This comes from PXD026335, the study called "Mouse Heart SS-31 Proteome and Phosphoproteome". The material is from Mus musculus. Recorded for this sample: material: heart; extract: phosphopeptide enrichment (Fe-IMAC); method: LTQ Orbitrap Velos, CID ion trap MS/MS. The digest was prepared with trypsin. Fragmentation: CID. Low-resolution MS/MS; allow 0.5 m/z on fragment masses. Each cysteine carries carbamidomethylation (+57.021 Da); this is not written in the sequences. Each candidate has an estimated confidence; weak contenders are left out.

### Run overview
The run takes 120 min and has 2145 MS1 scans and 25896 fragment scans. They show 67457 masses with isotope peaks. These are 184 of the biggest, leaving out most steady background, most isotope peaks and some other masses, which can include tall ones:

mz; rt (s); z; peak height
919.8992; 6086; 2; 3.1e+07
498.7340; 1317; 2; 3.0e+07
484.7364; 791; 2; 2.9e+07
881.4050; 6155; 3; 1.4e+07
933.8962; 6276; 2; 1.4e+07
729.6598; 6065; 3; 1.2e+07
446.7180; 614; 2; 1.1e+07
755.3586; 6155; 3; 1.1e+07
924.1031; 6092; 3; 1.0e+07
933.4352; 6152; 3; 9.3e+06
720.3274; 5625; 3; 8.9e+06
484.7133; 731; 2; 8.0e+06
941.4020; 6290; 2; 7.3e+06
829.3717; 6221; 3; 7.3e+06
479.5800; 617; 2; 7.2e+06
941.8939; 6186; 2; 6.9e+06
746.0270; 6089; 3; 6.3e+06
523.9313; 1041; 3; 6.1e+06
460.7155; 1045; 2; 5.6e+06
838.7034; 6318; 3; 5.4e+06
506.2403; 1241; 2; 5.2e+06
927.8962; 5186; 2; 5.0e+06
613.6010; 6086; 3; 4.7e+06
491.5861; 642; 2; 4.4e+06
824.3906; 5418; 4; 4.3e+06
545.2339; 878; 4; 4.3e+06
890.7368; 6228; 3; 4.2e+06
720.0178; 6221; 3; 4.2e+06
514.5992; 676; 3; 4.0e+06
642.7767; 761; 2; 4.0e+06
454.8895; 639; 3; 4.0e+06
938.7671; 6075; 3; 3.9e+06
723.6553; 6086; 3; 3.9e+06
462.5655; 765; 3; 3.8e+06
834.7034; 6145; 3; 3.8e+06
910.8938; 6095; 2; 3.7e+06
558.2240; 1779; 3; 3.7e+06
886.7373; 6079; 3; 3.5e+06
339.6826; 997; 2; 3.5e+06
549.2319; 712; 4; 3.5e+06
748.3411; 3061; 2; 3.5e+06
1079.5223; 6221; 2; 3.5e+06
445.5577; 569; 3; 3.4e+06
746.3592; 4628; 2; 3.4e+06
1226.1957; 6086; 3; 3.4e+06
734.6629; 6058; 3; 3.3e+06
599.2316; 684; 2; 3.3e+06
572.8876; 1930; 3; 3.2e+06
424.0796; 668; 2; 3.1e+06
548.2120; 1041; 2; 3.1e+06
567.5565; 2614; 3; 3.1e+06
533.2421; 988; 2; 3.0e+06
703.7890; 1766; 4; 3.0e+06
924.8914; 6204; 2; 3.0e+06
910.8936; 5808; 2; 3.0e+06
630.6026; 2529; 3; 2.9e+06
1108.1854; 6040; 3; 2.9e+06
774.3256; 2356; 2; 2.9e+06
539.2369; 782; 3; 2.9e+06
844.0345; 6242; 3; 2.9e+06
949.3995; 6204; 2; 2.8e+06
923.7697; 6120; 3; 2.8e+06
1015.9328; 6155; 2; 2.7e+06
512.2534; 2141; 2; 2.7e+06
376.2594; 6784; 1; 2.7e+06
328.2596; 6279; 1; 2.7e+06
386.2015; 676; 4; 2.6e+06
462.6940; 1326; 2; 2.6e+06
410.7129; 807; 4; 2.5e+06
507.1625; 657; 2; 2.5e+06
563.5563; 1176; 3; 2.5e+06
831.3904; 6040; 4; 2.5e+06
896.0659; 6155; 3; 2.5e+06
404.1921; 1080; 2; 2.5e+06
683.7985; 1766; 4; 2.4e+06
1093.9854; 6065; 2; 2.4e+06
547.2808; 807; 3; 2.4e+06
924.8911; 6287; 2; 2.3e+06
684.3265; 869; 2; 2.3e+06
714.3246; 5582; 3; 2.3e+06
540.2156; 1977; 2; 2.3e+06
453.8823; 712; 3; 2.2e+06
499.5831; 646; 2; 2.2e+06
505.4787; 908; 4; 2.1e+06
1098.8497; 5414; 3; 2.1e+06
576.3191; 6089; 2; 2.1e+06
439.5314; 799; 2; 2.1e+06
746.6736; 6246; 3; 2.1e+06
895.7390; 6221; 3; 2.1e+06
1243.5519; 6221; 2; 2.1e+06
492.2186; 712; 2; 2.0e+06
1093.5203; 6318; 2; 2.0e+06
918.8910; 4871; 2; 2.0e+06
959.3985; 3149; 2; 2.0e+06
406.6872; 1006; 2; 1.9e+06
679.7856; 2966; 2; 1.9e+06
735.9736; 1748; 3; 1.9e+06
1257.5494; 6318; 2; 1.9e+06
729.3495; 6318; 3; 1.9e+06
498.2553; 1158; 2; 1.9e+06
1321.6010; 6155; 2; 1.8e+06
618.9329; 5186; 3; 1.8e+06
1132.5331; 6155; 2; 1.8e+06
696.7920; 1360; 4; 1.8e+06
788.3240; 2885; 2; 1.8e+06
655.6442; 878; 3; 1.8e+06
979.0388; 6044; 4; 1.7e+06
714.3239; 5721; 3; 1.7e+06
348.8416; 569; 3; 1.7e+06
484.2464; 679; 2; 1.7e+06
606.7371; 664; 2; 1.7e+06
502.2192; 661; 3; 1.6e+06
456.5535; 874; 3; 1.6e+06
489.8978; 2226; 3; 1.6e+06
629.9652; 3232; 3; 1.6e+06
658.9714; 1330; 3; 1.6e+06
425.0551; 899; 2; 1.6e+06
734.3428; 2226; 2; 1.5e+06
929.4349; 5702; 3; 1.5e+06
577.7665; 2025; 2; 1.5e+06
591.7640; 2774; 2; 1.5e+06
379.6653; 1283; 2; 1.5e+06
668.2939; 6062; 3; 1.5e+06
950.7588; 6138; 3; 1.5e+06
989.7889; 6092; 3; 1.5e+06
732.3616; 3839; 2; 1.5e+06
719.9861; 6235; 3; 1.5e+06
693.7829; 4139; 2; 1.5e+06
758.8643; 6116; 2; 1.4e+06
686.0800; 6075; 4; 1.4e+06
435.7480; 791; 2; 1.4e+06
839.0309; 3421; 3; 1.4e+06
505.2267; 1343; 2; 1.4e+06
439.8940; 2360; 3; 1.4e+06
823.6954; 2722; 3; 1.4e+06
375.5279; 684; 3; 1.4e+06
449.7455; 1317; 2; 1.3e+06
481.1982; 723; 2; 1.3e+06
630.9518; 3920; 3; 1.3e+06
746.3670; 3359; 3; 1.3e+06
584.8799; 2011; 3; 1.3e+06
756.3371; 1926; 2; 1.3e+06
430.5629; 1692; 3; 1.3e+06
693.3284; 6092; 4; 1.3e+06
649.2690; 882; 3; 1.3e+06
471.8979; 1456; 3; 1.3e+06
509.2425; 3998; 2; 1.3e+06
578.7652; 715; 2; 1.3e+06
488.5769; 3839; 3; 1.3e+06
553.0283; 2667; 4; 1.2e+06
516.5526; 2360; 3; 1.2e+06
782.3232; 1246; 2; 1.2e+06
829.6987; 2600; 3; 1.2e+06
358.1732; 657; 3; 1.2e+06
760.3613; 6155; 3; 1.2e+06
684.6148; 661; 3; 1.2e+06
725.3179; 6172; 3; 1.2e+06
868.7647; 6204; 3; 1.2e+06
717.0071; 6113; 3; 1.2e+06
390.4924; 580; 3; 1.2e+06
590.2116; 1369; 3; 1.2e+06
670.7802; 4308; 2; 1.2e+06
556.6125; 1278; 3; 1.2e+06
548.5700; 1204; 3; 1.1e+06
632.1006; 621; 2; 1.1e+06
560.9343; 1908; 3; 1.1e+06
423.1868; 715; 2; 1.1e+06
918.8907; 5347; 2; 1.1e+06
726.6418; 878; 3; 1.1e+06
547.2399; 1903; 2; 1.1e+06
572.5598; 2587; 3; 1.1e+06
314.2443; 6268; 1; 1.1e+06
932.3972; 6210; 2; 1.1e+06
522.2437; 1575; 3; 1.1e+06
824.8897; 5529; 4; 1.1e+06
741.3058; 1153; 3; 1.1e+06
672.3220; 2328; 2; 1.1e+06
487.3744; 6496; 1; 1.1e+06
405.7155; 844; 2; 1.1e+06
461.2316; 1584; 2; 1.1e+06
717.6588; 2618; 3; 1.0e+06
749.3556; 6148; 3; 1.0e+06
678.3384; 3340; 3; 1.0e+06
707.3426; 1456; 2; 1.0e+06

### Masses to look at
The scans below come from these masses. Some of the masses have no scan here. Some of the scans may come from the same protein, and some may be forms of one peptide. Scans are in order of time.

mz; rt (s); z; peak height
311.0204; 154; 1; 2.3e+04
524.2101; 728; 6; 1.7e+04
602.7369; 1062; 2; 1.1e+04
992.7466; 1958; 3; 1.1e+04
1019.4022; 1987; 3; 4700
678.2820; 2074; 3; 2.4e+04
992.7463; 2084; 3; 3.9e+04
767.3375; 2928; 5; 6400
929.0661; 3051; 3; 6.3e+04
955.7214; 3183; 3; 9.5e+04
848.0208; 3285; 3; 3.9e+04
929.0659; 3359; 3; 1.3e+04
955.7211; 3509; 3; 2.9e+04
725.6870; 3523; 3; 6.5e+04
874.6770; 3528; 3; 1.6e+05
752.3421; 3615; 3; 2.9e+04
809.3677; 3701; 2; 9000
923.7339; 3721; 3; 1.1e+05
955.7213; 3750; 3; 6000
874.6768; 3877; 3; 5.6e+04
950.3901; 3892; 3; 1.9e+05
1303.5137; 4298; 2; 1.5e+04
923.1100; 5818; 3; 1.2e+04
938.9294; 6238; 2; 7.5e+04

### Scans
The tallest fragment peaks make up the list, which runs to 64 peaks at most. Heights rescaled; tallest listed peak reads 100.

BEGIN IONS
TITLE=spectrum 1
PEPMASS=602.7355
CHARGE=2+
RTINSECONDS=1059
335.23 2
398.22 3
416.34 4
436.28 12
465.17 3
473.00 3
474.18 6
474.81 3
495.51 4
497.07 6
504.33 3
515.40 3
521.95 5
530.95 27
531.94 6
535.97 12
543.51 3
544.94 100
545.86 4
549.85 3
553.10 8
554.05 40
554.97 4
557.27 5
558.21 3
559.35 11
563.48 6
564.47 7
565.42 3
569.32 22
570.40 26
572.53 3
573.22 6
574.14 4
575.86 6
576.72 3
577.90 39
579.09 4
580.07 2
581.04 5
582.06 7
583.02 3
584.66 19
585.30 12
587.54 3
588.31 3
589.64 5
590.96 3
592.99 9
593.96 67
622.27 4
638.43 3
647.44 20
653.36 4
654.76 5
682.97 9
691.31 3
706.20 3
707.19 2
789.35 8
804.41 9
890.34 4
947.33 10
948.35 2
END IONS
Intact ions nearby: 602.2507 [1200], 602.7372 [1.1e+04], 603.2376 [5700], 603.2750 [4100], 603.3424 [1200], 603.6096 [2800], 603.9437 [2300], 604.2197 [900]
Fragment assignments: 335.23 [y2+ +CR], 436.28 [y3+ +T], 789.35 [y6+ +S[Phospho]GE], 890.34 [y7+ +T], 947.33 [y8+ +G], 530.95 [y9++ +L], 416.34 [b5+], 691.31 [y6-H3PO4+], 398.22 [b5-H2O+], 554.05 [p-H3PO4++], 593.96 [p-H2O++], 948.35 [y8+ isotope]
Proposed sequence: GSLGTS[Phospho]GETCR
Assignment confidence: almost certain, 98%
Also possible: -

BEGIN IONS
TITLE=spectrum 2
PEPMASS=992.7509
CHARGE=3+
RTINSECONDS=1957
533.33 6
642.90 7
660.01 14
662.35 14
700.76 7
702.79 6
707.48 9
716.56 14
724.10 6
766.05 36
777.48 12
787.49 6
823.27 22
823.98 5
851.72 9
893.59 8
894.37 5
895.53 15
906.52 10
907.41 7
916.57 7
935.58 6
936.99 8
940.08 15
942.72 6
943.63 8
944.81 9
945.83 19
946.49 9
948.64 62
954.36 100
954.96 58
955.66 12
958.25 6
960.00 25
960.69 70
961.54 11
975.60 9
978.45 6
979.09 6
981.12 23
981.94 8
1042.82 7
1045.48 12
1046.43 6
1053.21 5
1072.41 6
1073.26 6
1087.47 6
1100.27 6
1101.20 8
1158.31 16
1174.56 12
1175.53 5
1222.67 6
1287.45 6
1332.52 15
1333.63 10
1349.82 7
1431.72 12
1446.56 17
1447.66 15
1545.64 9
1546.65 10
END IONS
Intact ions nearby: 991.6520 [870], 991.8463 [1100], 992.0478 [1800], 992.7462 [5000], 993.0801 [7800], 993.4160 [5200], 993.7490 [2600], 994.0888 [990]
Fragment assignments: 533.33 [y4+], 662.35 [y5+ +E], 777.48 [y6+ +D], 906.52 [y7+ +E], 1087.47 [y8+ +T[Phospho]], 1332.52 [y11+ +GST], 1446.56 [y12+ +N], 1545.64 [y13+ +V], 787.49 [b6+], 916.57 [b7+ +E], 1045.48 [b8+ +E], 1174.56 [b9+ +E], 660.01 [b11++ +GS], 1431.72 [b12+ +I], 716.56 [b12++], 766.05 [b13++ +V], 823.27 [b14++ +N], 851.72 [b15++ +G], 945.83 [b17++ +ST], 1158.31 [b20++ +T[Phospho]ED], 1222.67 [b21++ +E], 707.48 [b12-H2O++], 907.41 [y7+ isotope], 1333.63 [y11+ isotope], 1546.65 [y13+ isotope]
Proposed sequence: KREDEEEEEGSIVNGSTT[Phospho]EDEEQTR
Assignment confidence: more likely than not, 70%
Also possible: KREDEEEEEGSIVNGS[Phospho]TTEDEEQTR, less likely, 15%; KREDEEEEEGSIVNGST[Phospho]TEDEEQTR, less likely, 10%

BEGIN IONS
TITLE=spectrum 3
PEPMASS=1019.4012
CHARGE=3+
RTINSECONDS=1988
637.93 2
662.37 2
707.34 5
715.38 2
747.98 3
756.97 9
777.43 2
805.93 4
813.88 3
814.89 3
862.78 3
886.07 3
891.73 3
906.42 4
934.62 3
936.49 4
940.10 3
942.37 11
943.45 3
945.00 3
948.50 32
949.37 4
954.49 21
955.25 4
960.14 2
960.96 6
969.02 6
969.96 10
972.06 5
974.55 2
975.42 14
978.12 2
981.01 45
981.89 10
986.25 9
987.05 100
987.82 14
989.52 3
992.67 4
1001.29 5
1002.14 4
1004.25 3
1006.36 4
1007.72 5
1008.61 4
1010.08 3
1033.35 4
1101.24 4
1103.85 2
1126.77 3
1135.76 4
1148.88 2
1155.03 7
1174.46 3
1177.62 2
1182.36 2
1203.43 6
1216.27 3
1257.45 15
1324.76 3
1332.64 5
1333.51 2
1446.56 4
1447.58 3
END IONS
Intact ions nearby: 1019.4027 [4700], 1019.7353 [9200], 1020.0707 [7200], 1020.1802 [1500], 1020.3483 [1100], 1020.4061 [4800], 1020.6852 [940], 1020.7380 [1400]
Fragment assignments: 662.37 [y5+], 777.43 [y6+ +D], 906.42 [y7+ +E], 1332.64 [y11+], 1446.56 [y12+ +N], 1006.36 [y17++], 1174.46 [b9+], 805.93 [b13++], 989.52 [y8-H3PO4+], 1177.62 [y10-H3PO4+], 1257.45 [y10-H2O+], 707.34 [b12-H3PO4++], 813.88 [b14-H3PO4++], 886.07 [b16-H3PO4++], 936.49 [b17-H3PO4++], 1148.88 [b20-H3PO4++], 987.05 [p-H3PO4+++], 1333.51 [y11+ isotope]
Proposed sequence: KREDEEEEEGS[Phospho]IVNGSTT[Phospho]EDEEQTR
Assignment confidence: about even, 40%
Also possible: KREDEEEEEGS[Phospho]IVNGST[Phospho]TEDEEQTR, less likely, 30%; KREDEEEEEGS[Phospho]IVNGS[Phospho]TTEDEEQTR, less likely, 25%

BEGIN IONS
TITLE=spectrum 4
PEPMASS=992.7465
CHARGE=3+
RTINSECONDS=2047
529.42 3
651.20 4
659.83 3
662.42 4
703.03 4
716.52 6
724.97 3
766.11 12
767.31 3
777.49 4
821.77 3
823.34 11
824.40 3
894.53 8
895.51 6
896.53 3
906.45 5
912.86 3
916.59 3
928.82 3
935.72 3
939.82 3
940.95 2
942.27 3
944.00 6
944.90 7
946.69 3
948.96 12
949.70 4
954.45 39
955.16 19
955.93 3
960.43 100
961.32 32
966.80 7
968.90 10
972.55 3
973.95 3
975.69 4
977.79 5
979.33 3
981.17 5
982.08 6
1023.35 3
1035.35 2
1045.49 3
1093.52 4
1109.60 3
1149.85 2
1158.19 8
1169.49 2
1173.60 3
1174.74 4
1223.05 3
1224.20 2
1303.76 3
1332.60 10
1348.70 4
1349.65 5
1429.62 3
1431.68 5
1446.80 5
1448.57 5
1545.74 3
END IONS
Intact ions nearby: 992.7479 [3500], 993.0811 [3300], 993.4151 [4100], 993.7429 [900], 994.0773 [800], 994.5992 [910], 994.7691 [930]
Fragment assignments: 662.42 [y5+], 777.49 [y6+ +D], 906.45 [y7+ +E], 1332.60 [y11+], 1545.74 [y13+ +VN], 529.42 [b4+], 916.59 [b7+ +EEE], 1045.49 [b8+ +E], 1174.74 [b9+ +E], 1431.68 [b12+ +GSI], 716.52 [b12++], 766.11 [b13++ +V], 823.34 [b14++ +N], 1158.19 [b20++], 1348.70 [y12-H3PO4+], 982.08 [y18-H3PO4++], 1173.60 [b21-H3PO4++], 960.43 [p-H3PO4+++]
Proposed sequence: KREDEEEEEGSIVNGS[Phospho]TTEDEEQTR
Assignment confidence: about even, 40%
Also possible: KREDEEEEEGSIVNGSTT[Phospho]EDEEQTR, less likely, 30%; KREDEEEEEGSIVNGST[Phospho]TEDEEQTR, less likely, 25%

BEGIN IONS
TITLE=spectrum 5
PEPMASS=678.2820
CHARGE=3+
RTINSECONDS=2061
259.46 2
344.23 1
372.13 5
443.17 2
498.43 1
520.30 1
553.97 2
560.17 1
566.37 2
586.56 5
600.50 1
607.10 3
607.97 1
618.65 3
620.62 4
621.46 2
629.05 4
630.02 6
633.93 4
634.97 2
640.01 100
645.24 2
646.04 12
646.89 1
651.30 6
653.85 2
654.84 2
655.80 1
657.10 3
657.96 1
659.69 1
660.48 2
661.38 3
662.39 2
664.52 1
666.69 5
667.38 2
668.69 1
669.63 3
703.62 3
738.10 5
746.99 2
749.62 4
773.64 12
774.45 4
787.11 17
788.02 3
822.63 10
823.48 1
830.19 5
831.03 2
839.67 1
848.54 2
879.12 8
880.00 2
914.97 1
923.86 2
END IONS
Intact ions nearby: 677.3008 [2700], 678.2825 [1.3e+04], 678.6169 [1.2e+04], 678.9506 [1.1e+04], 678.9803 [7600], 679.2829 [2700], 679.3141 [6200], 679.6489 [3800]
Fragment assignments: 703.62 [y12++], 787.11 [y13++ +S[Phospho]], 666.69 [b11++], 738.10 [y13-H3PO4++], 443.17 [b4-H2O+], 645.24 [b6-H3PO4+], 661.38 [b12-H3PO4++], 773.64 [y14-H3PO4++ or b14-H3PO4++], 822.63 [y14++ or b14++]
Proposed sequence: EM[Oxidation]LAS[Phospho]DDEEESSPKIEK
Assignment confidence: more likely than not, 65%
Also possible: EM[Oxidation]LASDDEEESS[Phospho]PKIEK, less likely, 20%; EM[Oxidation]LASDDEEES[Phospho]SPKIEK, less likely, 5%

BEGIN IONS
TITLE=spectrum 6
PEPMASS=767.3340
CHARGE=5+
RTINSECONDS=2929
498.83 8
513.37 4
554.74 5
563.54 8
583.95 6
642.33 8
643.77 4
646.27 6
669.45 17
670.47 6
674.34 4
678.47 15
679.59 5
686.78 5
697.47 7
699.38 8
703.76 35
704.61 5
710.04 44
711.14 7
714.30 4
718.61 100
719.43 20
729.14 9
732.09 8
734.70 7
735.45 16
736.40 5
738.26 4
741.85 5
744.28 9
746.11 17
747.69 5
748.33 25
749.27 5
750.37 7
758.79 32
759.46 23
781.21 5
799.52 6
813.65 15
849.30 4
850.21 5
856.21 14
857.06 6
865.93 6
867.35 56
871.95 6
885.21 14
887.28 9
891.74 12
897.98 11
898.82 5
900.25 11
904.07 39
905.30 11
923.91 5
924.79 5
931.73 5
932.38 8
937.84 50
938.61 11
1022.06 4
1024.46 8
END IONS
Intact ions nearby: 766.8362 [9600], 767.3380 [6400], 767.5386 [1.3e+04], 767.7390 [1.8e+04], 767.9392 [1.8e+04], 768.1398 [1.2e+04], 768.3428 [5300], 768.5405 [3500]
Fragment assignments: -
Proposed sequence: not identified

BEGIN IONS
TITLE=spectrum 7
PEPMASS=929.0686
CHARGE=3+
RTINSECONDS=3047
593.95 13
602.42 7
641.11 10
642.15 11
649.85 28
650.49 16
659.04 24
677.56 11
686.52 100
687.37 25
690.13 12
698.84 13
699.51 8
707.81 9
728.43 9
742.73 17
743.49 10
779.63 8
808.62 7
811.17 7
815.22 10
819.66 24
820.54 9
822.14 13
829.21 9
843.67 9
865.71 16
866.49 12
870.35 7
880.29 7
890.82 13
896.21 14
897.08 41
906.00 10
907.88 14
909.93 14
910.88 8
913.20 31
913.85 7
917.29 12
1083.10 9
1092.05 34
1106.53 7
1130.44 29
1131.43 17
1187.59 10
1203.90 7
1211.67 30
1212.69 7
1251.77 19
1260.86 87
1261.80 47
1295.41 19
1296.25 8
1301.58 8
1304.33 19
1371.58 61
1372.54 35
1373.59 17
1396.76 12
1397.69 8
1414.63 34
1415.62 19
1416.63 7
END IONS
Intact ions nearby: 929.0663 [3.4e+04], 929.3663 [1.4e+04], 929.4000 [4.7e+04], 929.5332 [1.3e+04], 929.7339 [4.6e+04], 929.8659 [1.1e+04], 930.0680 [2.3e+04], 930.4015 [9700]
Fragment assignments: 641.11 [y5+], 1130.44 [y10+], 1187.59 [y11+ +G], 1371.58 [y13+ +PS], 686.52 [y13++], 822.14 [y16++ +GTL], 865.71 [y17++ +S], 1301.58 [b12+], 1414.63 [b13+ +L], 1260.86 [b24++], 1304.33 [b25++ +S], 602.42 [b12-H3PO4++], 659.04 [b13-H3PO4++], 698.84 [b13-H2O++], 779.63 [b16-H3PO4++], 1251.77 [b24-H2O++], 707.81 [b13++ or b14-H3PO4++], 1131.43 [y10+ isotope], 1372.54 [y13+ isotope], 1415.62 [b13+ isotope]
Proposed sequence: SRTLS[Phospho]QSSESGTLPSGPPGHTM[Oxidation]EVSC
Assignment confidence: less likely, 20%
Also possible: SRTLSQSS[Phospho]ESGTLPSGPPGHTM[Oxidation]EVSC, less likely, 20%; SRTLSQS[Phospho]SESGTLPSGPPGHTM[Oxidation]EVSC, less likely, 15%; S[Phospho]RTLSQSSESGTLPSGPPGHTM[Oxidation]EVSC, less likely, 15%; something unlisted, less likely, 30%

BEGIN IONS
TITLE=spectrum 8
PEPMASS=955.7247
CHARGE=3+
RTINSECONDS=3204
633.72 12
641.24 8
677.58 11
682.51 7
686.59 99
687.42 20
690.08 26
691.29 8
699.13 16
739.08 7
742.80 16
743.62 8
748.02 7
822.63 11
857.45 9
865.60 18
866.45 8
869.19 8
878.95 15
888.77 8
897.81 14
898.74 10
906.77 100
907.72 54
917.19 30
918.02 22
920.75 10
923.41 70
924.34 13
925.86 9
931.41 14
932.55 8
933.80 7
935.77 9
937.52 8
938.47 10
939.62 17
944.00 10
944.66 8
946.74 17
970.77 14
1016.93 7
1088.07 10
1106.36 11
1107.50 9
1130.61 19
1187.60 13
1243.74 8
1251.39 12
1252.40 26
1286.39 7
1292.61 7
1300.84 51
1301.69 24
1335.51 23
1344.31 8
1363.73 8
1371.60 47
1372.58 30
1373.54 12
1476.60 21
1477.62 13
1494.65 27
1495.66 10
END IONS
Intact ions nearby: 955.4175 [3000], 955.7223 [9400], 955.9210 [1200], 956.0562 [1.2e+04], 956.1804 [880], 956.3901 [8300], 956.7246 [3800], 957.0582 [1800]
Fragment assignments: 641.24 [y5+], 1130.61 [y10+], 1187.60 [y11+ +G], 1371.60 [y13+ +PS], 686.59 [y13++], 865.60 [y17++], 1016.93 [y20++ +SSE], 1494.65 [b13+], 917.19 [b17++], 1300.84 [b24++], 1344.31 [b25++ +S], 1363.73 [b12-H2O+], 1476.60 [b13-H2O+], 699.13 [b13-H3PO4++], 739.08 [b13-H2O++], 742.80 [y14++ or b21+++], 923.41 [p-H3PO4+++], 1372.58 [y13+ isotope], 1477.62 [b13-H2O+ isotope], 1495.66 [b13+ isotope]
Proposed sequence: S[Phospho]RTLS[Phospho]QSSESGTLPSGPPGHTM[Oxidation]EVSC
Assignment confidence: less likely, 10%
Also possible: SRTLS[Phospho]QS[Phospho]SESGTLPSGPPGHTM[Oxidation]EVSC, less likely, 10%; SRT[Phospho]LS[Phospho]QSSESGTLPSGPPGHTM[Oxidation]EVSC, less likely, 10%; SRTLS[Phospho]QSS[Phospho]ESGTLPSGPPGHTM[Oxidation]EVSC, less likely, 10%; something unlisted, about even, 60%

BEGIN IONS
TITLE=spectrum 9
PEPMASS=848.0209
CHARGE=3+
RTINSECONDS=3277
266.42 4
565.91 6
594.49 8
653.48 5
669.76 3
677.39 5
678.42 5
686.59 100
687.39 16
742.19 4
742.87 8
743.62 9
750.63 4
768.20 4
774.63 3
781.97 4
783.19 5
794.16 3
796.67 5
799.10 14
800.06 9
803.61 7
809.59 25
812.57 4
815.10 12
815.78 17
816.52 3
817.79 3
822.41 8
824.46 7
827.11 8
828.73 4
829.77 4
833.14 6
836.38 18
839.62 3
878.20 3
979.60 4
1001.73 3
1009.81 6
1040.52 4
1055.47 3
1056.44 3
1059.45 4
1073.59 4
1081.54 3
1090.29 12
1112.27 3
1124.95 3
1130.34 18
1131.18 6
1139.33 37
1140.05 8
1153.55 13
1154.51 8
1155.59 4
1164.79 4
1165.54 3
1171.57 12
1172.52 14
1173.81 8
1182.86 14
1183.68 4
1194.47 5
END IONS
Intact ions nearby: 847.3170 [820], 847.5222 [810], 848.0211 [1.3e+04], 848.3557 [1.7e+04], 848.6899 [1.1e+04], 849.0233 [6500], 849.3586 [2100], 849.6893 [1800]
Fragment assignments: 742.19 [y6+], 1130.34 [y10+], 686.59 [y13++ +PSG], 742.87 [y14++ +L], 1171.57 [b11+], 1139.33 [b22++], 1182.86 [b23++ +S], 1073.59 [b11-H3PO4+], 1153.55 [b11-H2O+], 1090.29 [b22-H3PO4++], 815.78 [p-H3PO4+++], 1131.18 [y10+ isotope], 1154.51 [b11-H2O+ isotope]
Proposed sequence: TLSQS[Phospho]SESGTLPSGPPGHTM[Oxidation]EVSC
Assignment confidence: less likely, 25%
Also possible: TLSQSS[Phospho]ESGTLPSGPPGHTM[Oxidation]EVSC, less likely, 25%; TLS[Phospho]QSSESGTLPSGPPGHTM[Oxidation]EVSC, less likely, 20%; TLSQSSES[Phospho]GTLPSGPPGHTM[Oxidation]EVSC, less likely, 10%; something unlisted, less likely, 20%

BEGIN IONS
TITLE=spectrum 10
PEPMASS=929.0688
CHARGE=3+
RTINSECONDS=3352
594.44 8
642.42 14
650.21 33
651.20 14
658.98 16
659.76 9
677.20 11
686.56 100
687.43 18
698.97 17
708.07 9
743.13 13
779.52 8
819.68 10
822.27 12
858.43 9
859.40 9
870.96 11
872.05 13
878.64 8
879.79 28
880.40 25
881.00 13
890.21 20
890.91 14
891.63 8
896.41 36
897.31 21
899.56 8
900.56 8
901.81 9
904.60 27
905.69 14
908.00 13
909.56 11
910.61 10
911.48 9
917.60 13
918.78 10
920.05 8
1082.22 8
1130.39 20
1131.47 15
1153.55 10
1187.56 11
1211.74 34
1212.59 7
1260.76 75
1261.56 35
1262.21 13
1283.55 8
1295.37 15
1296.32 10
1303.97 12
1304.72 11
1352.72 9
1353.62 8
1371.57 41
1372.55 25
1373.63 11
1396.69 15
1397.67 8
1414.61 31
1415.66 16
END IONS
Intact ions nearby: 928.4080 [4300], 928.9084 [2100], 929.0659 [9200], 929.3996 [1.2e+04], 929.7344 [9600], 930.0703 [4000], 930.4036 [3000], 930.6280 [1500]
Fragment assignments: 1130.39 [y10+], 1187.56 [y11+ +G], 594.44 [y11++], 1371.57 [y13+ +PS], 686.56 [y13++], 743.13 [y14++ +L], 1414.61 [b13+], 708.07 [b13++], 1260.76 [b24++], 1303.97 [b25++ +S], 1283.55 [b12-H2O+], 658.98 [b13-H3PO4++], 698.97 [b13-H2O++], 779.52 [b16-H3PO4++], 822.27 [b7-H2O+ or y16++], 896.41 [p-H3PO4+++], 1131.47 [y10+ isotope], 1372.55 [y13+ isotope], 1415.66 [b13+ isotope]
Proposed sequence: SRTLS[Phospho]QSSESGTLPSGPPGHTM[Oxidation]EVSC
Assignment confidence: less likely, 25%
Also possible: SRTLSQS[Phospho]SESGTLPSGPPGHTM[Oxidation]EVSC, less likely, 15%; SRTLSQSS[Phospho]ESGTLPSGPPGHTM[Oxidation]EVSC, less likely, 15%; S[Phospho]RTLSQSSESGTLPSGPPGHTM[Oxidation]EVSC, less likely, 10%; something unlisted, less likely, 35%

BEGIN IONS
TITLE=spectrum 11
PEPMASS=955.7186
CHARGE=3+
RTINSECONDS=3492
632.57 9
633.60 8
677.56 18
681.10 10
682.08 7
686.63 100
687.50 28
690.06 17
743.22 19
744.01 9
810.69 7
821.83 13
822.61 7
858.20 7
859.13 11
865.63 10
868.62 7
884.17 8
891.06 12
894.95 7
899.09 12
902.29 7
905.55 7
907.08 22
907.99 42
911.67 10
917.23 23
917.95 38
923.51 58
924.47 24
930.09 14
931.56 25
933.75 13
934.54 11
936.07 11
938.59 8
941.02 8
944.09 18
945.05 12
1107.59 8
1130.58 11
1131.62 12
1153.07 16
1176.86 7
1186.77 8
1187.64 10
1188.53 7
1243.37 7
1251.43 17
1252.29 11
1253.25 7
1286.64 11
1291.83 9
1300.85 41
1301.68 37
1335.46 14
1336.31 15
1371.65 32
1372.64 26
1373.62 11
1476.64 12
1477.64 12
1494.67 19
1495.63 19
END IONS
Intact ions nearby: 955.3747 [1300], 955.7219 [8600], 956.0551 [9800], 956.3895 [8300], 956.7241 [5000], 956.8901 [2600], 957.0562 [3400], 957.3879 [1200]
Fragment assignments: 1130.58 [y10+], 1187.64 [y11+ +G], 1371.65 [y13+ +PS], 686.63 [y13++], 743.22 [y14++ +L], 821.83 [y16++ +GT], 865.63 [y17++ +S], 930.09 [y18++ +E], 1494.67 [b13+], 917.23 [b17++], 1186.77 [b22++], 1300.85 [b24++ +EV], 902.29 [b7-H2O+], 907.99 [b17-H2O++], 1251.43 [b23++ or b24-H3PO4++], 923.51 [p-H3PO4+++], 1188.53 [y11+ isotope], 1372.64 [y13+ isotope], 1495.63 [b13+ isotope]
Proposed sequence: SRTLS[Phospho]QS[Phospho]SESGTLPSGPPGHTM[Oxidation]EVSC
Assignment confidence: less likely, 15%
Also possible: S[Phospho]RTLS[Phospho]QSSESGTLPSGPPGHTM[Oxidation]EVSC, less likely, 10%; SRTLS[Phospho]QSS[Phospho]ESGTLPSGPPGHTM[Oxidation]EVSC, less likely, 10%; SRT[Phospho]LS[Phospho]QSSESGTLPSGPPGHTM[Oxidation]EVSC, less likely, 10%; something unlisted, about even, 55%

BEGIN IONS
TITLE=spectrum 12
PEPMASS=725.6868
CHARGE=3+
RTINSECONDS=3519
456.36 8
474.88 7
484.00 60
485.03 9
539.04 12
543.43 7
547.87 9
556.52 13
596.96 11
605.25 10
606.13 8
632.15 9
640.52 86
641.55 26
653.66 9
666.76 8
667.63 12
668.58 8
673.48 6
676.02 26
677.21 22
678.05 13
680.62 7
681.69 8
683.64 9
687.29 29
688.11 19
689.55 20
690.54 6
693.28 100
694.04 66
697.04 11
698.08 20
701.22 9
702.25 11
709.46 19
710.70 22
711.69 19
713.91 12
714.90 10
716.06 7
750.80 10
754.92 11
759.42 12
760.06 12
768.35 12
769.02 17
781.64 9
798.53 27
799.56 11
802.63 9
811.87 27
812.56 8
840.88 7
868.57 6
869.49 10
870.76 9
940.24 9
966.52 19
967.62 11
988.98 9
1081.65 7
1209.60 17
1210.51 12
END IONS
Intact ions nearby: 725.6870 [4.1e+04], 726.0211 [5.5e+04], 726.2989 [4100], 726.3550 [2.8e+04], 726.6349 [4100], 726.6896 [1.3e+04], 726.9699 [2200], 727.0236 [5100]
Fragment assignments: 543.43 [y5+], 640.52 [y6+ +P], 798.53 [y8+ +AS], 869.49 [y9+ +A], 547.87 [y11++ +QP], 698.08 [y14++ +KGD], 1081.65 [b10+], 689.55 [b13++ +QPA], 709.46 [y7-H2O+], 456.36 [b5-H3PO4+], 868.57 [b9-H3PO4+], 556.52 [b11-H3PO4++], 676.02 [b14-H3PO4++], 759.42 [b15-H2O++], 484.00 [y10++ or b9++], 768.35 [b15++ or b16-H3PO4++], 966.52 [b9+ or y10+], 1209.60 [b11+ or y12+], 693.28 [p-H3PO4+++], 641.55 [y6+ isotope], 799.56 [y8+ isotope]
Proposed sequence: SAS[Phospho]DINLKGDQPAASPGPTLR
Assignment confidence: about even, 55%
Also possible: S[Phospho]ASDINLKGDQPAASPGPTLR, about even, 40%

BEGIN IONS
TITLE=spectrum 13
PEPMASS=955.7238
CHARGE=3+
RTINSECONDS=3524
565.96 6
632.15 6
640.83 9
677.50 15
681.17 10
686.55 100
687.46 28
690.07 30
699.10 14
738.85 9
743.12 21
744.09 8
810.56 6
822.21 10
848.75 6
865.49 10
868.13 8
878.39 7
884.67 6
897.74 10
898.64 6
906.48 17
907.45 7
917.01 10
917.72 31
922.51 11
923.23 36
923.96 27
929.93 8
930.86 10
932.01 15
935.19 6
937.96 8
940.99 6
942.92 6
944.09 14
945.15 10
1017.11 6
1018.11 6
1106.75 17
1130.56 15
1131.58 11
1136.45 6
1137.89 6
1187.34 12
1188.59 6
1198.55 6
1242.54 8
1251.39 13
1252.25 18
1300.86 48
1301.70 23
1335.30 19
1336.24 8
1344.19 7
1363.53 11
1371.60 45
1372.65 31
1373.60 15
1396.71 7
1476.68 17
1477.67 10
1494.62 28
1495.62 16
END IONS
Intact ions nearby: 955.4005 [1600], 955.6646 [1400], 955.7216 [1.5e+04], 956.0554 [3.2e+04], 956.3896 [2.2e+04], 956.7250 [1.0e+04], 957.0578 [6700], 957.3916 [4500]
Fragment assignments: 1130.56 [y10+], 565.96 [y10++], 1187.34 [y11+ +G], 1371.60 [y13+ +PS], 686.55 [y13++], 743.12 [y14++ +L], 865.49 [y17++ +SGT], 929.93 [y18++ +E], 1136.45 [b9+], 640.83 [b11++ +SG], 1494.62 [b13+ +TL], 917.01 [b17++], 1300.86 [b24++], 1344.19 [b25++ +S], 677.50 [y13-H2O++], 1363.53 [b12-H2O+], 1396.71 [b13-H3PO4+], 1476.68 [b13-H2O+], 699.10 [b13-H3PO4++], 738.85 [b13-H2O++], 1137.89 [b22-H3PO4++], 1335.30 [b25-H2O++], 822.21 [y16++ or b7-H3PO4+], 868.13 [b17-H3PO4++ or b16++], 1251.39 [b23++ or b24-H3PO4++], 923.23 [p-H3PO4+++], 1131.58 [y10+ isotope], 1372.65 [y13+ isotope], 1477.67 [b13-H2O+ isotope], 1495.62 [b13+ isotope]
Proposed sequence: SRTLS[Phospho]QS[Phospho]SESGTLPSGPPGHTM[Oxidation]EVSC
Assignment confidence: less likely, 20%
Also possible: SRT[Phospho]LS[Phospho]QSSESGTLPSGPPGHTM[Oxidation]EVSC, less likely, 15%; SRTLS[Phospho]QSS[Phospho]ESGTLPSGPPGHTM[Oxidation]EVSC, less likely, 10%; S[Phospho]RTLS[Phospho]QSSESGTLPSGPPGHTM[Oxidation]EVSC, less likely, 10%; something unlisted, about even, 45%

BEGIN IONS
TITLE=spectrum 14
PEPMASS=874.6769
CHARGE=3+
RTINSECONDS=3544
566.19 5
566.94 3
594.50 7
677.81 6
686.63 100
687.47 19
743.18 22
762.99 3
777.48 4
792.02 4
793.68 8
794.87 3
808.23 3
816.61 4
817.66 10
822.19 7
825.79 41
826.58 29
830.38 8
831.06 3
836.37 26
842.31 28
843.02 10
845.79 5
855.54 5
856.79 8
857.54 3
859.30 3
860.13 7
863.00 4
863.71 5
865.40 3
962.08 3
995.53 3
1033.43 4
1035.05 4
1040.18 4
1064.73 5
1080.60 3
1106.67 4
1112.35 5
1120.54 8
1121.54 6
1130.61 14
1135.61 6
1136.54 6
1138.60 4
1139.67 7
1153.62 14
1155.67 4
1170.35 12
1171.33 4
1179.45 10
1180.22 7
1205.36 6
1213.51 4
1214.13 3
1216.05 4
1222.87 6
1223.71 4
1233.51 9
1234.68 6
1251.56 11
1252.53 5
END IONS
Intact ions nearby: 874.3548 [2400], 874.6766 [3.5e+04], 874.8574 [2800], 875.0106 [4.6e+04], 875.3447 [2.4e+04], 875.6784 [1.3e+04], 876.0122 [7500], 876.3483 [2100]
Fragment assignments: 1033.43 [y9+], 1130.61 [y10+ +P], 686.63 [y13++ +PSG], 743.18 [y14++ +L], 1251.56 [b11+], 1179.45 [b22++], 1153.62 [b11-H3PO4+], 1233.51 [b11-H2O+], 1080.60 [b21-H3PO4++], 842.31 [p-H3PO4+++], 1234.68 [b11-H2O+ isotope], 1252.53 [b11+ isotope]
Proposed sequence: TLSQS[Phospho]S[Phospho]ESGTLPSGPPGHTM[Oxidation]EVSC
Assignment confidence: less likely, 30%
Also possible: TLS[Phospho]QSS[Phospho]ESGTLPSGPPGHTM[Oxidation]EVSC, less likely, 20%; TLS[Phospho]QS[Phospho]SESGTLPSGPPGHTM[Oxidation]EVSC, less likely, 15%; TLSQS[Phospho]SES[Phospho]GTLPSGPPGHTM[Oxidation]EVSC, less likely, 5%; something unlisted, less likely, 30%

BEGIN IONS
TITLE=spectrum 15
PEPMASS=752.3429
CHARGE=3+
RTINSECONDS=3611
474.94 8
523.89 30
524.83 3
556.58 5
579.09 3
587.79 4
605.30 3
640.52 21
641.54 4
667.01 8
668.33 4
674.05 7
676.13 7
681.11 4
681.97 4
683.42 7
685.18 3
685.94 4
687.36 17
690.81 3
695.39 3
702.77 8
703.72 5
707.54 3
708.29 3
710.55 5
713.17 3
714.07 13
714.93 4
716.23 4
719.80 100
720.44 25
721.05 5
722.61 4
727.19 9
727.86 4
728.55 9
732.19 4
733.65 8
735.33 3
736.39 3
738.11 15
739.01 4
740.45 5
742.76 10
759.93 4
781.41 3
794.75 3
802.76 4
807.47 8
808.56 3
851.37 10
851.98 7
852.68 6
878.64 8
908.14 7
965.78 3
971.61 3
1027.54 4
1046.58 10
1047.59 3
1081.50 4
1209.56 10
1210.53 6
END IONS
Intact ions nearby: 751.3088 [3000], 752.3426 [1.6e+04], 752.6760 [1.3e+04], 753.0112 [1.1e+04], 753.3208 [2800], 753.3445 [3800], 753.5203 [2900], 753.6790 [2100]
Fragment assignments: 807.47 [y7+], 878.64 [y8+ +A], 1046.58 [y10+ +PA], 523.89 [y10++], 674.05 [y13++ +GDQ], 738.11 [y14++ +K], 851.37 [y16++ +NL], 908.14 [y17++ +I], 668.33 [b6+], 781.41 [b7+ +L], 1081.50 [b10+ +KGD], 1209.56 [b11+ +Q], 683.42 [b7-H3PO4+], 556.58 [b11-H3PO4++], 676.13 [b14-H3PO4++], 640.52 [y6+ or b13-H3PO4++], 719.80 [p-H3PO4+++], 1047.59 [y10+ isotope], 1210.53 [b11+ isotope]
Proposed sequence: S[Phospho]ASDINLKGDQPAAS[Phospho]PGPTLR
Assignment confidence: about even, 45%
Also possible: SAS[Phospho]DINLKGDQPAAS[Phospho]PGPTLR, less likely, 30%; S[Phospho]ASDINLKGDQPAASPGPT[Phospho]LR, less likely, 15%; SAS[Phospho]DINLKGDQPAASPGPT[Phospho]LR, less likely, 5%

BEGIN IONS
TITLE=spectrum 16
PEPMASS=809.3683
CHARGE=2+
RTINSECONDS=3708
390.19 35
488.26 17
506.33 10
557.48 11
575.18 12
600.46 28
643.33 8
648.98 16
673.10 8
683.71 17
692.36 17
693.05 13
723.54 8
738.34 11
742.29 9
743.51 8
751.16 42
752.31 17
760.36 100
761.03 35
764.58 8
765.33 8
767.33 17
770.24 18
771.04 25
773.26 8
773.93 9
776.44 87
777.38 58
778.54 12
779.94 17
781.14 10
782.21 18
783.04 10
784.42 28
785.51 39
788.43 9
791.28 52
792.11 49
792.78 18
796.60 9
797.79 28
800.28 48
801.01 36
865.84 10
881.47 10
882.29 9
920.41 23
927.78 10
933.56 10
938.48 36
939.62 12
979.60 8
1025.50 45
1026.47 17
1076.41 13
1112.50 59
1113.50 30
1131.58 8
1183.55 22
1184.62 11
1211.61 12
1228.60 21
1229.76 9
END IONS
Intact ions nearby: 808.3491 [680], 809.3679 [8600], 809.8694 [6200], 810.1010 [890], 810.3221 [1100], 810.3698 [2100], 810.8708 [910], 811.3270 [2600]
Fragment assignments: 390.19 [y3+ +SQR], 600.46 [y5+ +PI], 767.33 [y6+ +S[Phospho]], 881.47 [y7+ +N], 938.48 [y8+ +G], 1025.50 [y9+ +S], 1112.50 [y10+ +S], 1183.55 [y11+ +A], 648.98 [y12++ +L], 692.36 [y13++ +S], 506.33 [b5+], 1228.60 [b12+], 488.26 [b5-H2O+], 1211.61 [b12-NH3+], 920.41 [b10-H3PO4+ or y8-H2O+], 760.36 [p-H3PO4++], 800.28 [p-H2O++], 939.62 [y8+ isotope], 1026.47 [y9+ isotope], 1113.50 [y10+ isotope], 1184.62 [y11+ isotope], 1229.76 [b12+ isotope]
Proposed sequence: SFSLASSGNS[Phospho]PISQR
Assignment confidence: almost certain, 98%
Also possible: -

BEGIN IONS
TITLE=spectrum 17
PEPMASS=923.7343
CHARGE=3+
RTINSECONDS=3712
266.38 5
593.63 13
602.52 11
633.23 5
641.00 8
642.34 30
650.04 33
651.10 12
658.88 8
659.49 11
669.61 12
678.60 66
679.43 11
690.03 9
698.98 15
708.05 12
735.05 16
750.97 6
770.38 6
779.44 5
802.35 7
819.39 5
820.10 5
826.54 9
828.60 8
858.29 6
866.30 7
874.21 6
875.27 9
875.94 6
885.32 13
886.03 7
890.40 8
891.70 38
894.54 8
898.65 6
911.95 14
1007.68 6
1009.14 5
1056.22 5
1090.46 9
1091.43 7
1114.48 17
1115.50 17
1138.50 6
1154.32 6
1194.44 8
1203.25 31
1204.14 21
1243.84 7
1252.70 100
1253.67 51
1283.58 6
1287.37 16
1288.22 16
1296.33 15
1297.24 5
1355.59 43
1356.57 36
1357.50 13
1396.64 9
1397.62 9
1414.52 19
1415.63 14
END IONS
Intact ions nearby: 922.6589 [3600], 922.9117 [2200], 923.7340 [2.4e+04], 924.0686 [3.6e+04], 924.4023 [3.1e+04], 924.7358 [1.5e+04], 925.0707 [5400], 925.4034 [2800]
Fragment assignments: 1114.48 [y10+], 1355.59 [y13+ +PSG], 678.60 [y13++], 735.05 [y14++ +L], 1009.14 [y20++], 1414.52 [b13+], 708.05 [b13++], 1138.50 [b22++], 1203.25 [b23++ +E], 1252.70 [b24++ +V], 1296.33 [b25++ +S], 669.61 [y13-H2O++], 1283.58 [b12-H2O+], 602.52 [b12-H3PO4++], 1396.64 [b13-H2O+], 1397.62 [b13-NH3+], 658.88 [b13-H3PO4++], 698.98 [b13-H2O++], 750.97 [b15-H3PO4++], 779.44 [b16-H3PO4++], 819.39 [b16-H2O++], 1154.32 [b23-H3PO4++], 1287.37 [b25-H2O++], 1194.44 [b23-H2O++ or b23-NH3++], 1356.57 [y13+ isotope], 1415.63 [b13+ isotope]
Proposed sequence: SRTLS[Phospho]QSSESGTLPSGPPGHTMEVSC
Assignment confidence: less likely, 25%
Also possible: S[Phospho]RTLSQSSESGTLPSGPPGHTMEVSC, less likely, 20%; SRTLSQS[Phospho]SESGTLPSGPPGHTMEVSC, less likely, 15%; SRTLSQSS[Phospho]ESGTLPSGPPGHTMEVSC, less likely, 15%; something unlisted, less likely, 25%

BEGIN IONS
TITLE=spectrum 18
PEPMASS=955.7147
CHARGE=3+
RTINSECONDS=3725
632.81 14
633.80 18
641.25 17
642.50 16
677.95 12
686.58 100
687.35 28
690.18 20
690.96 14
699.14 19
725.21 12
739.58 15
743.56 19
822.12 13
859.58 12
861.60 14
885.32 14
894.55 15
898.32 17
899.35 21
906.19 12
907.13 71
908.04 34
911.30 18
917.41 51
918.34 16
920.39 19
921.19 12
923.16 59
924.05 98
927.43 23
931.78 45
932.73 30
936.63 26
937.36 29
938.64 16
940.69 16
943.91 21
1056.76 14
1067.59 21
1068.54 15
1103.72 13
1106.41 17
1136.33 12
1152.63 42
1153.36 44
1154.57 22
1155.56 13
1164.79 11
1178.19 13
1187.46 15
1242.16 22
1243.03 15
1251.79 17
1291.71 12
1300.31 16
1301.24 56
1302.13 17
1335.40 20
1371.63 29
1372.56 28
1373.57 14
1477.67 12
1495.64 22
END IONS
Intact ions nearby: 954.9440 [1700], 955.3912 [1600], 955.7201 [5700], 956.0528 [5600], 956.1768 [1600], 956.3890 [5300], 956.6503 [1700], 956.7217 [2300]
Fragment assignments: 641.25 [y5+], 1187.46 [y11+], 1371.63 [y13+ +PS], 686.58 [y13++], 822.12 [y16++ +GTL], 1164.79 [y22++], 920.39 [b7+], 1136.33 [b9+ +SE], 1242.16 [b23-H2O++], 1251.79 [b24-H3PO4++], 1291.71 [b24-H2O++], 923.16 [p-H3PO4+++], 921.19 [b7+ isotope], 1372.56 [y13+ isotope]
Proposed sequence: S[Phospho]RTLS[Phospho]QSSESGTLPSGPPGHTM[Oxidation]EVSC
Assignment confidence: less likely, 10%
Also possible: SRTLS[Phospho]QS[Phospho]SESGTLPSGPPGHTM[Oxidation]EVSC, less likely, 10%; S[Phospho]RTLSQS[Phospho]SESGTLPSGPPGHTM[Oxidation]EVSC, less likely, 10%; S[Phospho]RTLSQSSES[Phospho]GTLPSGPPGHTM[Oxidation]EVSC, less likely, 5%; something unlisted, more likely than not, 65%

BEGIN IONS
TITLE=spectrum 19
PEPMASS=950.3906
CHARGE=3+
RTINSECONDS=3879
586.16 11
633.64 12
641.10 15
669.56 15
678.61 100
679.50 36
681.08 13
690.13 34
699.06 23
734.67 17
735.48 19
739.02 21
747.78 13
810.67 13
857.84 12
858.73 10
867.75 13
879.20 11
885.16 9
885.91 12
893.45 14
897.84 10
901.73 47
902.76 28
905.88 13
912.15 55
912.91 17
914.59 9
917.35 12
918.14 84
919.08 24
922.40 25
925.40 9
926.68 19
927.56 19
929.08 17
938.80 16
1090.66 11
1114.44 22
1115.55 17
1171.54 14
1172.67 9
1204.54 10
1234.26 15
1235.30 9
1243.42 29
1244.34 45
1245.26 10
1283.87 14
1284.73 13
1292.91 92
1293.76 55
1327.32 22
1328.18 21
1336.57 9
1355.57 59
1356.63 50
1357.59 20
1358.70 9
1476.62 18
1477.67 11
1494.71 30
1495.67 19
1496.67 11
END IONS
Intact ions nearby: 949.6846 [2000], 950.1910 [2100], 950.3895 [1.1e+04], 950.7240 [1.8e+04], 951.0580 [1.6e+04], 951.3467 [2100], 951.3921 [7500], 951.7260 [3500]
Fragment assignments: 1114.44 [y10+], 1171.54 [y11+ +G], 1355.57 [y13+ +PS], 678.61 [y13++], 897.84 [y17++], 927.56 [b8+], 1494.71 [b13+], 1292.91 [b24++], 699.06 [b13-H3PO4++], 739.02 [b13-H2O++], 1234.26 [b23-H2O++], 1327.32 [b25-H2O++], 747.78 [b13++ or b14-H3PO4++], 1243.42 [b23++ or b24-H3PO4++], 918.14 [p-H3PO4+++], 1115.55 [y10+ isotope], 1172.67 [y11+ isotope], 1356.63 [y13+ isotope], 1495.67 [b13+ isotope]
Proposed sequence: SRTLS[Phospho]QSSES[Phospho]GTLPSGPPGHTMEVSC
Assignment confidence: less likely, 15%
Also possible: SRTLSQS[Phospho]SES[Phospho]GTLPSGPPGHTMEVSC, less likely, 10%; S[Phospho]RTLSQSSES[Phospho]GTLPSGPPGHTMEVSC, less likely, 10%; SRTLSQSS[Phospho]ES[Phospho]GTLPSGPPGHTMEVSC, less likely, 10%; something unlisted, about even, 55%

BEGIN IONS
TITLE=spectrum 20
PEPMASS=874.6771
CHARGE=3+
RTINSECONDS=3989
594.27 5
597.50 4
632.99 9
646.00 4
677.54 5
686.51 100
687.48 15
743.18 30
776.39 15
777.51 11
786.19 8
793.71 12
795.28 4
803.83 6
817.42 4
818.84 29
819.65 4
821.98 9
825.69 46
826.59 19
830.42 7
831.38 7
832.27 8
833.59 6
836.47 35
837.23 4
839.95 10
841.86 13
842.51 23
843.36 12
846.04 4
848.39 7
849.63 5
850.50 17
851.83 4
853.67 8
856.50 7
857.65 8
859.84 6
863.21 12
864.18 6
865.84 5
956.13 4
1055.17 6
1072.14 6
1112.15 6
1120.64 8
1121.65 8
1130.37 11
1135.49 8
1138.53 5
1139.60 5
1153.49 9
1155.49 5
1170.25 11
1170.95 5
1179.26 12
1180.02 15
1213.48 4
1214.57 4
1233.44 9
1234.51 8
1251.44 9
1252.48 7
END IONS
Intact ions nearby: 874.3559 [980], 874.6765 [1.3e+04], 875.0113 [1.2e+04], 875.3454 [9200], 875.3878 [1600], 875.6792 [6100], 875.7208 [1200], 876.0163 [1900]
Fragment assignments: 1130.37 [y10+], 686.51 [y13++ +PSG], 743.18 [y14++ +L], 793.71 [y15++ +T], 821.98 [y16++ +G], 1138.53 [b10+], 1251.44 [b11+ +L], 1179.26 [b22++], 1155.49 [y22-H3PO4++], 1153.49 [b11-H3PO4+], 1233.44 [b11-H2O+], 842.51 [p-H3PO4+++], 1252.48 [b11+ isotope]
Proposed sequence: TLSQS[Phospho]S[Phospho]ESGTLPSGPPGHTM[Oxidation]EVSC
Assignment confidence: less likely, 20%
Also possible: TLSQS[Phospho]SES[Phospho]GTLPSGPPGHTM[Oxidation]EVSC, less likely, 15%; TLS[Phospho]QSS[Phospho]ESGTLPSGPPGHTM[Oxidation]EVSC, less likely, 10%; TLSQSS[Phospho]ES[Phospho]GTLPSGPPGHTM[Oxidation]EVSC, less likely, 10%; something unlisted, about even, 45%

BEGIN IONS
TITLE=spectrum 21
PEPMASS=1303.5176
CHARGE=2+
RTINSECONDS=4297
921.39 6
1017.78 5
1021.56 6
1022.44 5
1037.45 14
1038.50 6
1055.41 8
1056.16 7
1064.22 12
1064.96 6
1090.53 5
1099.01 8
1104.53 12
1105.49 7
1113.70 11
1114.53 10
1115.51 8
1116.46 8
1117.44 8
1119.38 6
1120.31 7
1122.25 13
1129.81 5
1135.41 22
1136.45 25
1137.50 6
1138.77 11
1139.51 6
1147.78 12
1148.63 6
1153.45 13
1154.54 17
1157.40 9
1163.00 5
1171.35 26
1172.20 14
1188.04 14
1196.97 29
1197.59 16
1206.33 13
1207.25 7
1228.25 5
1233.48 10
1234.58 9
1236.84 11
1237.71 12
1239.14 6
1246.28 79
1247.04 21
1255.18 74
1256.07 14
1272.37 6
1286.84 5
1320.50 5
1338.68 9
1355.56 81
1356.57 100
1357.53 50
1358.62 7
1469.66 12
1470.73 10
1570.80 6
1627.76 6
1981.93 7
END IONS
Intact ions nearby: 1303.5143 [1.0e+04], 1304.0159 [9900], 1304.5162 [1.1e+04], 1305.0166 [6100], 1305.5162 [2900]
Fragment assignments: 1171.35 [y11+], 1355.56 [y13+ +PS], 1037.45 [b9+], 1981.93 [b19+], 1064.22 [y21-H3PO4++], 1120.31 [b10-H2O+], 1233.48 [b11-H2O+], 1122.25 [b22-H3PO4++], 1320.50 [a12+], 1153.45 [b11-H3PO4+ or y11-H2O+], 1038.50 [b9+ isotope], 1172.20 [y11+ isotope], 1234.58 [b11-H2O+ isotope]
Proposed sequence: TLS[Phospho]QSSES[Phospho]GTLPSGPPGHTMEVSC
Assignment confidence: less likely, 10%
Also possible: TLSQS[Phospho]SES[Phospho]GTLPSGPPGHTMEVSC, less likely, 10%; TLSQSS[Phospho]ES[Phospho]GTLPSGPPGHTMEVSC, less likely, 10%; TLS[Phospho]QSS[Phospho]ESGTLPSGPPGHTMEVSC, less likely, 10%; something unlisted, about even, 60%

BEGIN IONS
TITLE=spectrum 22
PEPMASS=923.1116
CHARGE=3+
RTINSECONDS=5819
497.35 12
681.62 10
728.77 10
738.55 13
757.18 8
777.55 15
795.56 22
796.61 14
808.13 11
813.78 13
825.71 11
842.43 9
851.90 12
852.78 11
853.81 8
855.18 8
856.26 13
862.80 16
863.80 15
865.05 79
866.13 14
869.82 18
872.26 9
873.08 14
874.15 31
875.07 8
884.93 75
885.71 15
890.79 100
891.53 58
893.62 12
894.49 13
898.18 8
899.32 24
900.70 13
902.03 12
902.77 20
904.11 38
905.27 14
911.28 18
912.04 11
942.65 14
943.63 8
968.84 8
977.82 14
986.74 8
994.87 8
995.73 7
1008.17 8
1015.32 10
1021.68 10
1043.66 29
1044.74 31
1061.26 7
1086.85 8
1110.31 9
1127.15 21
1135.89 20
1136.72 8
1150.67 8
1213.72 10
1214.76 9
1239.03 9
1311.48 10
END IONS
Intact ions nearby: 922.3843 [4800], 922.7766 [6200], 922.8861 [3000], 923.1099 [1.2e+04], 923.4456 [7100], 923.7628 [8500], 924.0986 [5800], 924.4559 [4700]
Fragment assignments: 497.35 [y5+], 681.62 [y7+ +PS], 738.55 [y8+ +G], 795.56 [y9+ +G], 942.65 [y10+ +F], 1213.72 [y13+ +GLT], 862.80 [b17++], 986.74 [b19++ +TF], 1015.32 [b20++ +G], 1135.89 [b23++ +GPS], 842.43 [b8-H2O+], 813.78 [b17-H3PO4++], 994.87 [b21-H3PO4++], 1086.85 [b23-H3PO4++], 777.55 [b15++ or y9-H2O+], 904.11 [y27+++ or b18-H2O++], 1043.66 [y11+ or b21++], 796.61 [y9+ isotope], 943.63 [y10+ isotope], 1214.76 [y13+ isotope]
Proposed sequence: GPRPGS[Phospho]LDYSSGEGLGLTFGGPSPGPVK via the M+1 peak
Assignment confidence: about even, 45%
Also possible: GPRPGSLDYS[Phospho]SGEGLGLTFGGPSPGPVK via the M+1 peak, less likely, 25%; GPRPGSLDYSS[Phospho]GEGLGLTFGGPSPGPVK via the M+1 peak, less likely, 10%; GPRPGSLDY[Phospho]SSGEGLGLTFGGPSPGPVK via the M+1 peak, less likely, 5%

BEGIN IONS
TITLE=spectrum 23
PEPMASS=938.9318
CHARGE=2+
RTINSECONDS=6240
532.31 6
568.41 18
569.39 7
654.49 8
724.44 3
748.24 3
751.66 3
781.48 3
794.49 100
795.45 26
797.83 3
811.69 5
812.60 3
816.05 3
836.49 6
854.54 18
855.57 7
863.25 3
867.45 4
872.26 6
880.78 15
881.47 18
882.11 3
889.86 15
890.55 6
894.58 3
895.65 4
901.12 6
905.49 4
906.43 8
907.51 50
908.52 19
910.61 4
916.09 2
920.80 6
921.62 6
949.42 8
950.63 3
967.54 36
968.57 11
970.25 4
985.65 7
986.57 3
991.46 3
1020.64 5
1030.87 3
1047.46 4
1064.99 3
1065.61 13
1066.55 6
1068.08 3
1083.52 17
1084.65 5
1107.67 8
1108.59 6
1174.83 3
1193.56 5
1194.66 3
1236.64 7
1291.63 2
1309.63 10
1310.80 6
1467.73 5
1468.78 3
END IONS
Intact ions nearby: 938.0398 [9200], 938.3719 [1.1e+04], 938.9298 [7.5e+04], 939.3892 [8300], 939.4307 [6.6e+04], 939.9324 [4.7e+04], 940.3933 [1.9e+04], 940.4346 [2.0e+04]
Fragment assignments: 568.41 [y5+], 794.49 [y7+ +PE], 907.51 [y8+ +L], 1020.64 [y9+ +L], 1107.67 [y10+ +S], 1236.64 [y11+ +E], 1083.52 [b9+], 1309.63 [b11+ +PE], 985.65 [b9-H3PO4+], 1065.61 [b9-H2O+], 1291.63 [b11-H2O+], 889.86 [p-H3PO4++], 569.39 [y5+ isotope], 908.52 [y8+ isotope], 986.57 [b9-H3PO4+ isotope], 1066.55 [b9-H2O+ isotope], 1084.65 [b9+ isotope], 1108.59 [y10+ isotope], 1310.80 [b11+ isotope]
Proposed sequence: LSSS[Phospho]WESLLPEPAHPF
Assignment confidence: about even, 60%
Also possible: LS[Phospho]SSWESLLPEPAHPF, less likely, 20%; LSS[Phospho]SWESLLPEPAHPF, less likely, 15%

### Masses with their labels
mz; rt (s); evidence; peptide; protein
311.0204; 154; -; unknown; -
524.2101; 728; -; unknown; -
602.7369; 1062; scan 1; GSLGTS[Phospho]GETCR; Hspg2
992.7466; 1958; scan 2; KREDEEEEEGSIVNGSTT[Phospho]EDEEQTR (site uncertain); Nexn
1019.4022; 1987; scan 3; KREDEEEEEGS[Phospho]IVNGSTT[Phospho]EDEEQTR (site uncertain); Nexn
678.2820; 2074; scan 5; EM[Oxidation]LAS[Phospho]DDEEESSPKIEK (site uncertain); Nexn
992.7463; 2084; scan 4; KREDEEEEEGSIVNGS[Phospho]TTEDEEQTR (site uncertain); Nexn
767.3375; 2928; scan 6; unknown; -
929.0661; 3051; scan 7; SRTLS[Phospho]QSSESGTLPSGPPGHTM[Oxidation]EVSC (only a guess); Ndrg2, if the peptide is right
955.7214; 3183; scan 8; S[Phospho]RTLS[Phospho]QSSESGTLPSGPPGHTM[Oxidation]EVSC (only a guess); Ndrg2, if the peptide is right
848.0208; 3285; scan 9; TLSQS[Phospho]SESGTLPSGPPGHTM[Oxidation]EVSC (only a guess); Ndrg2, if the peptide is right
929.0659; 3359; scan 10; SRTLS[Phospho]QSSESGTLPSGPPGHTM[Oxidation]EVSC (only a guess); Ndrg2, if the peptide is right
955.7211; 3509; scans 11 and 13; SRTLS[Phospho]QS[Phospho]SESGTLPSGPPGHTM[Oxidation]EVSC (only a guess); Ndrg2, if the peptide is right
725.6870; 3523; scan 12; SAS[Phospho]DINLKGDQPAASPGPTLR (site uncertain); Shank3
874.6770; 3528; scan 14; TLSQS[Phospho]S[Phospho]ESGTLPSGPPGHTM[Oxidation]EVSC (only a guess); Ndrg2, if the peptide is right
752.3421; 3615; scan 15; S[Phospho]ASDINLKGDQPAAS[Phospho]PGPTLR (site uncertain); Shank3
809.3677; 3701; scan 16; SFSLASSGNS[Phospho]PISQR; Osbpl11
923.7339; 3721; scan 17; SRTLS[Phospho]QSSESGTLPSGPPGHTMEVSC (only a guess); Ndrg2, if the peptide is right
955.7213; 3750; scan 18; S[Phospho]RTLS[Phospho]QSSESGTLPSGPPGHTM[Oxidation]EVSC (only a guess); Ndrg2, if the peptide is right
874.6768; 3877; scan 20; TLSQS[Phospho]S[Phospho]ESGTLPSGPPGHTM[Oxidation]EVSC (only a guess); Ndrg2, if the peptide is right
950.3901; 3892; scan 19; SRTLS[Phospho]QSSES[Phospho]GTLPSGPPGHTMEVSC (only a guess); Ndrg2, if the peptide is right
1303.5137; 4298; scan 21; TLS[Phospho]QSSES[Phospho]GTLPSGPPGHTMEVSC (only a guess); Ndrg2, if the peptide is right
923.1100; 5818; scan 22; GPRPGS[Phospho]LDYSSGEGLGLTFGGPSPGPVK via the M+1 peak (site uncertain); Shank3
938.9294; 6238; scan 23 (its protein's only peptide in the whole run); LSSS[Phospho]WESLLPEPAHPF (site uncertain); Sptb (rests on one peptide)

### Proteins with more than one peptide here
- Scans 2, 3, 4 and 5: 2 peptides of Nexilin (Nexn, Q7TPW1). These scans cover residues 12-28 and 485-509 of its 607 residues.
- Scans 12, 15 and 22: 2 peptides of SH3 and multiple ankyrin repeat domains protein 3 (Shank3, Q4ACU6). These scans cover residues 373-393 and 990-1017 of its 1730 residues.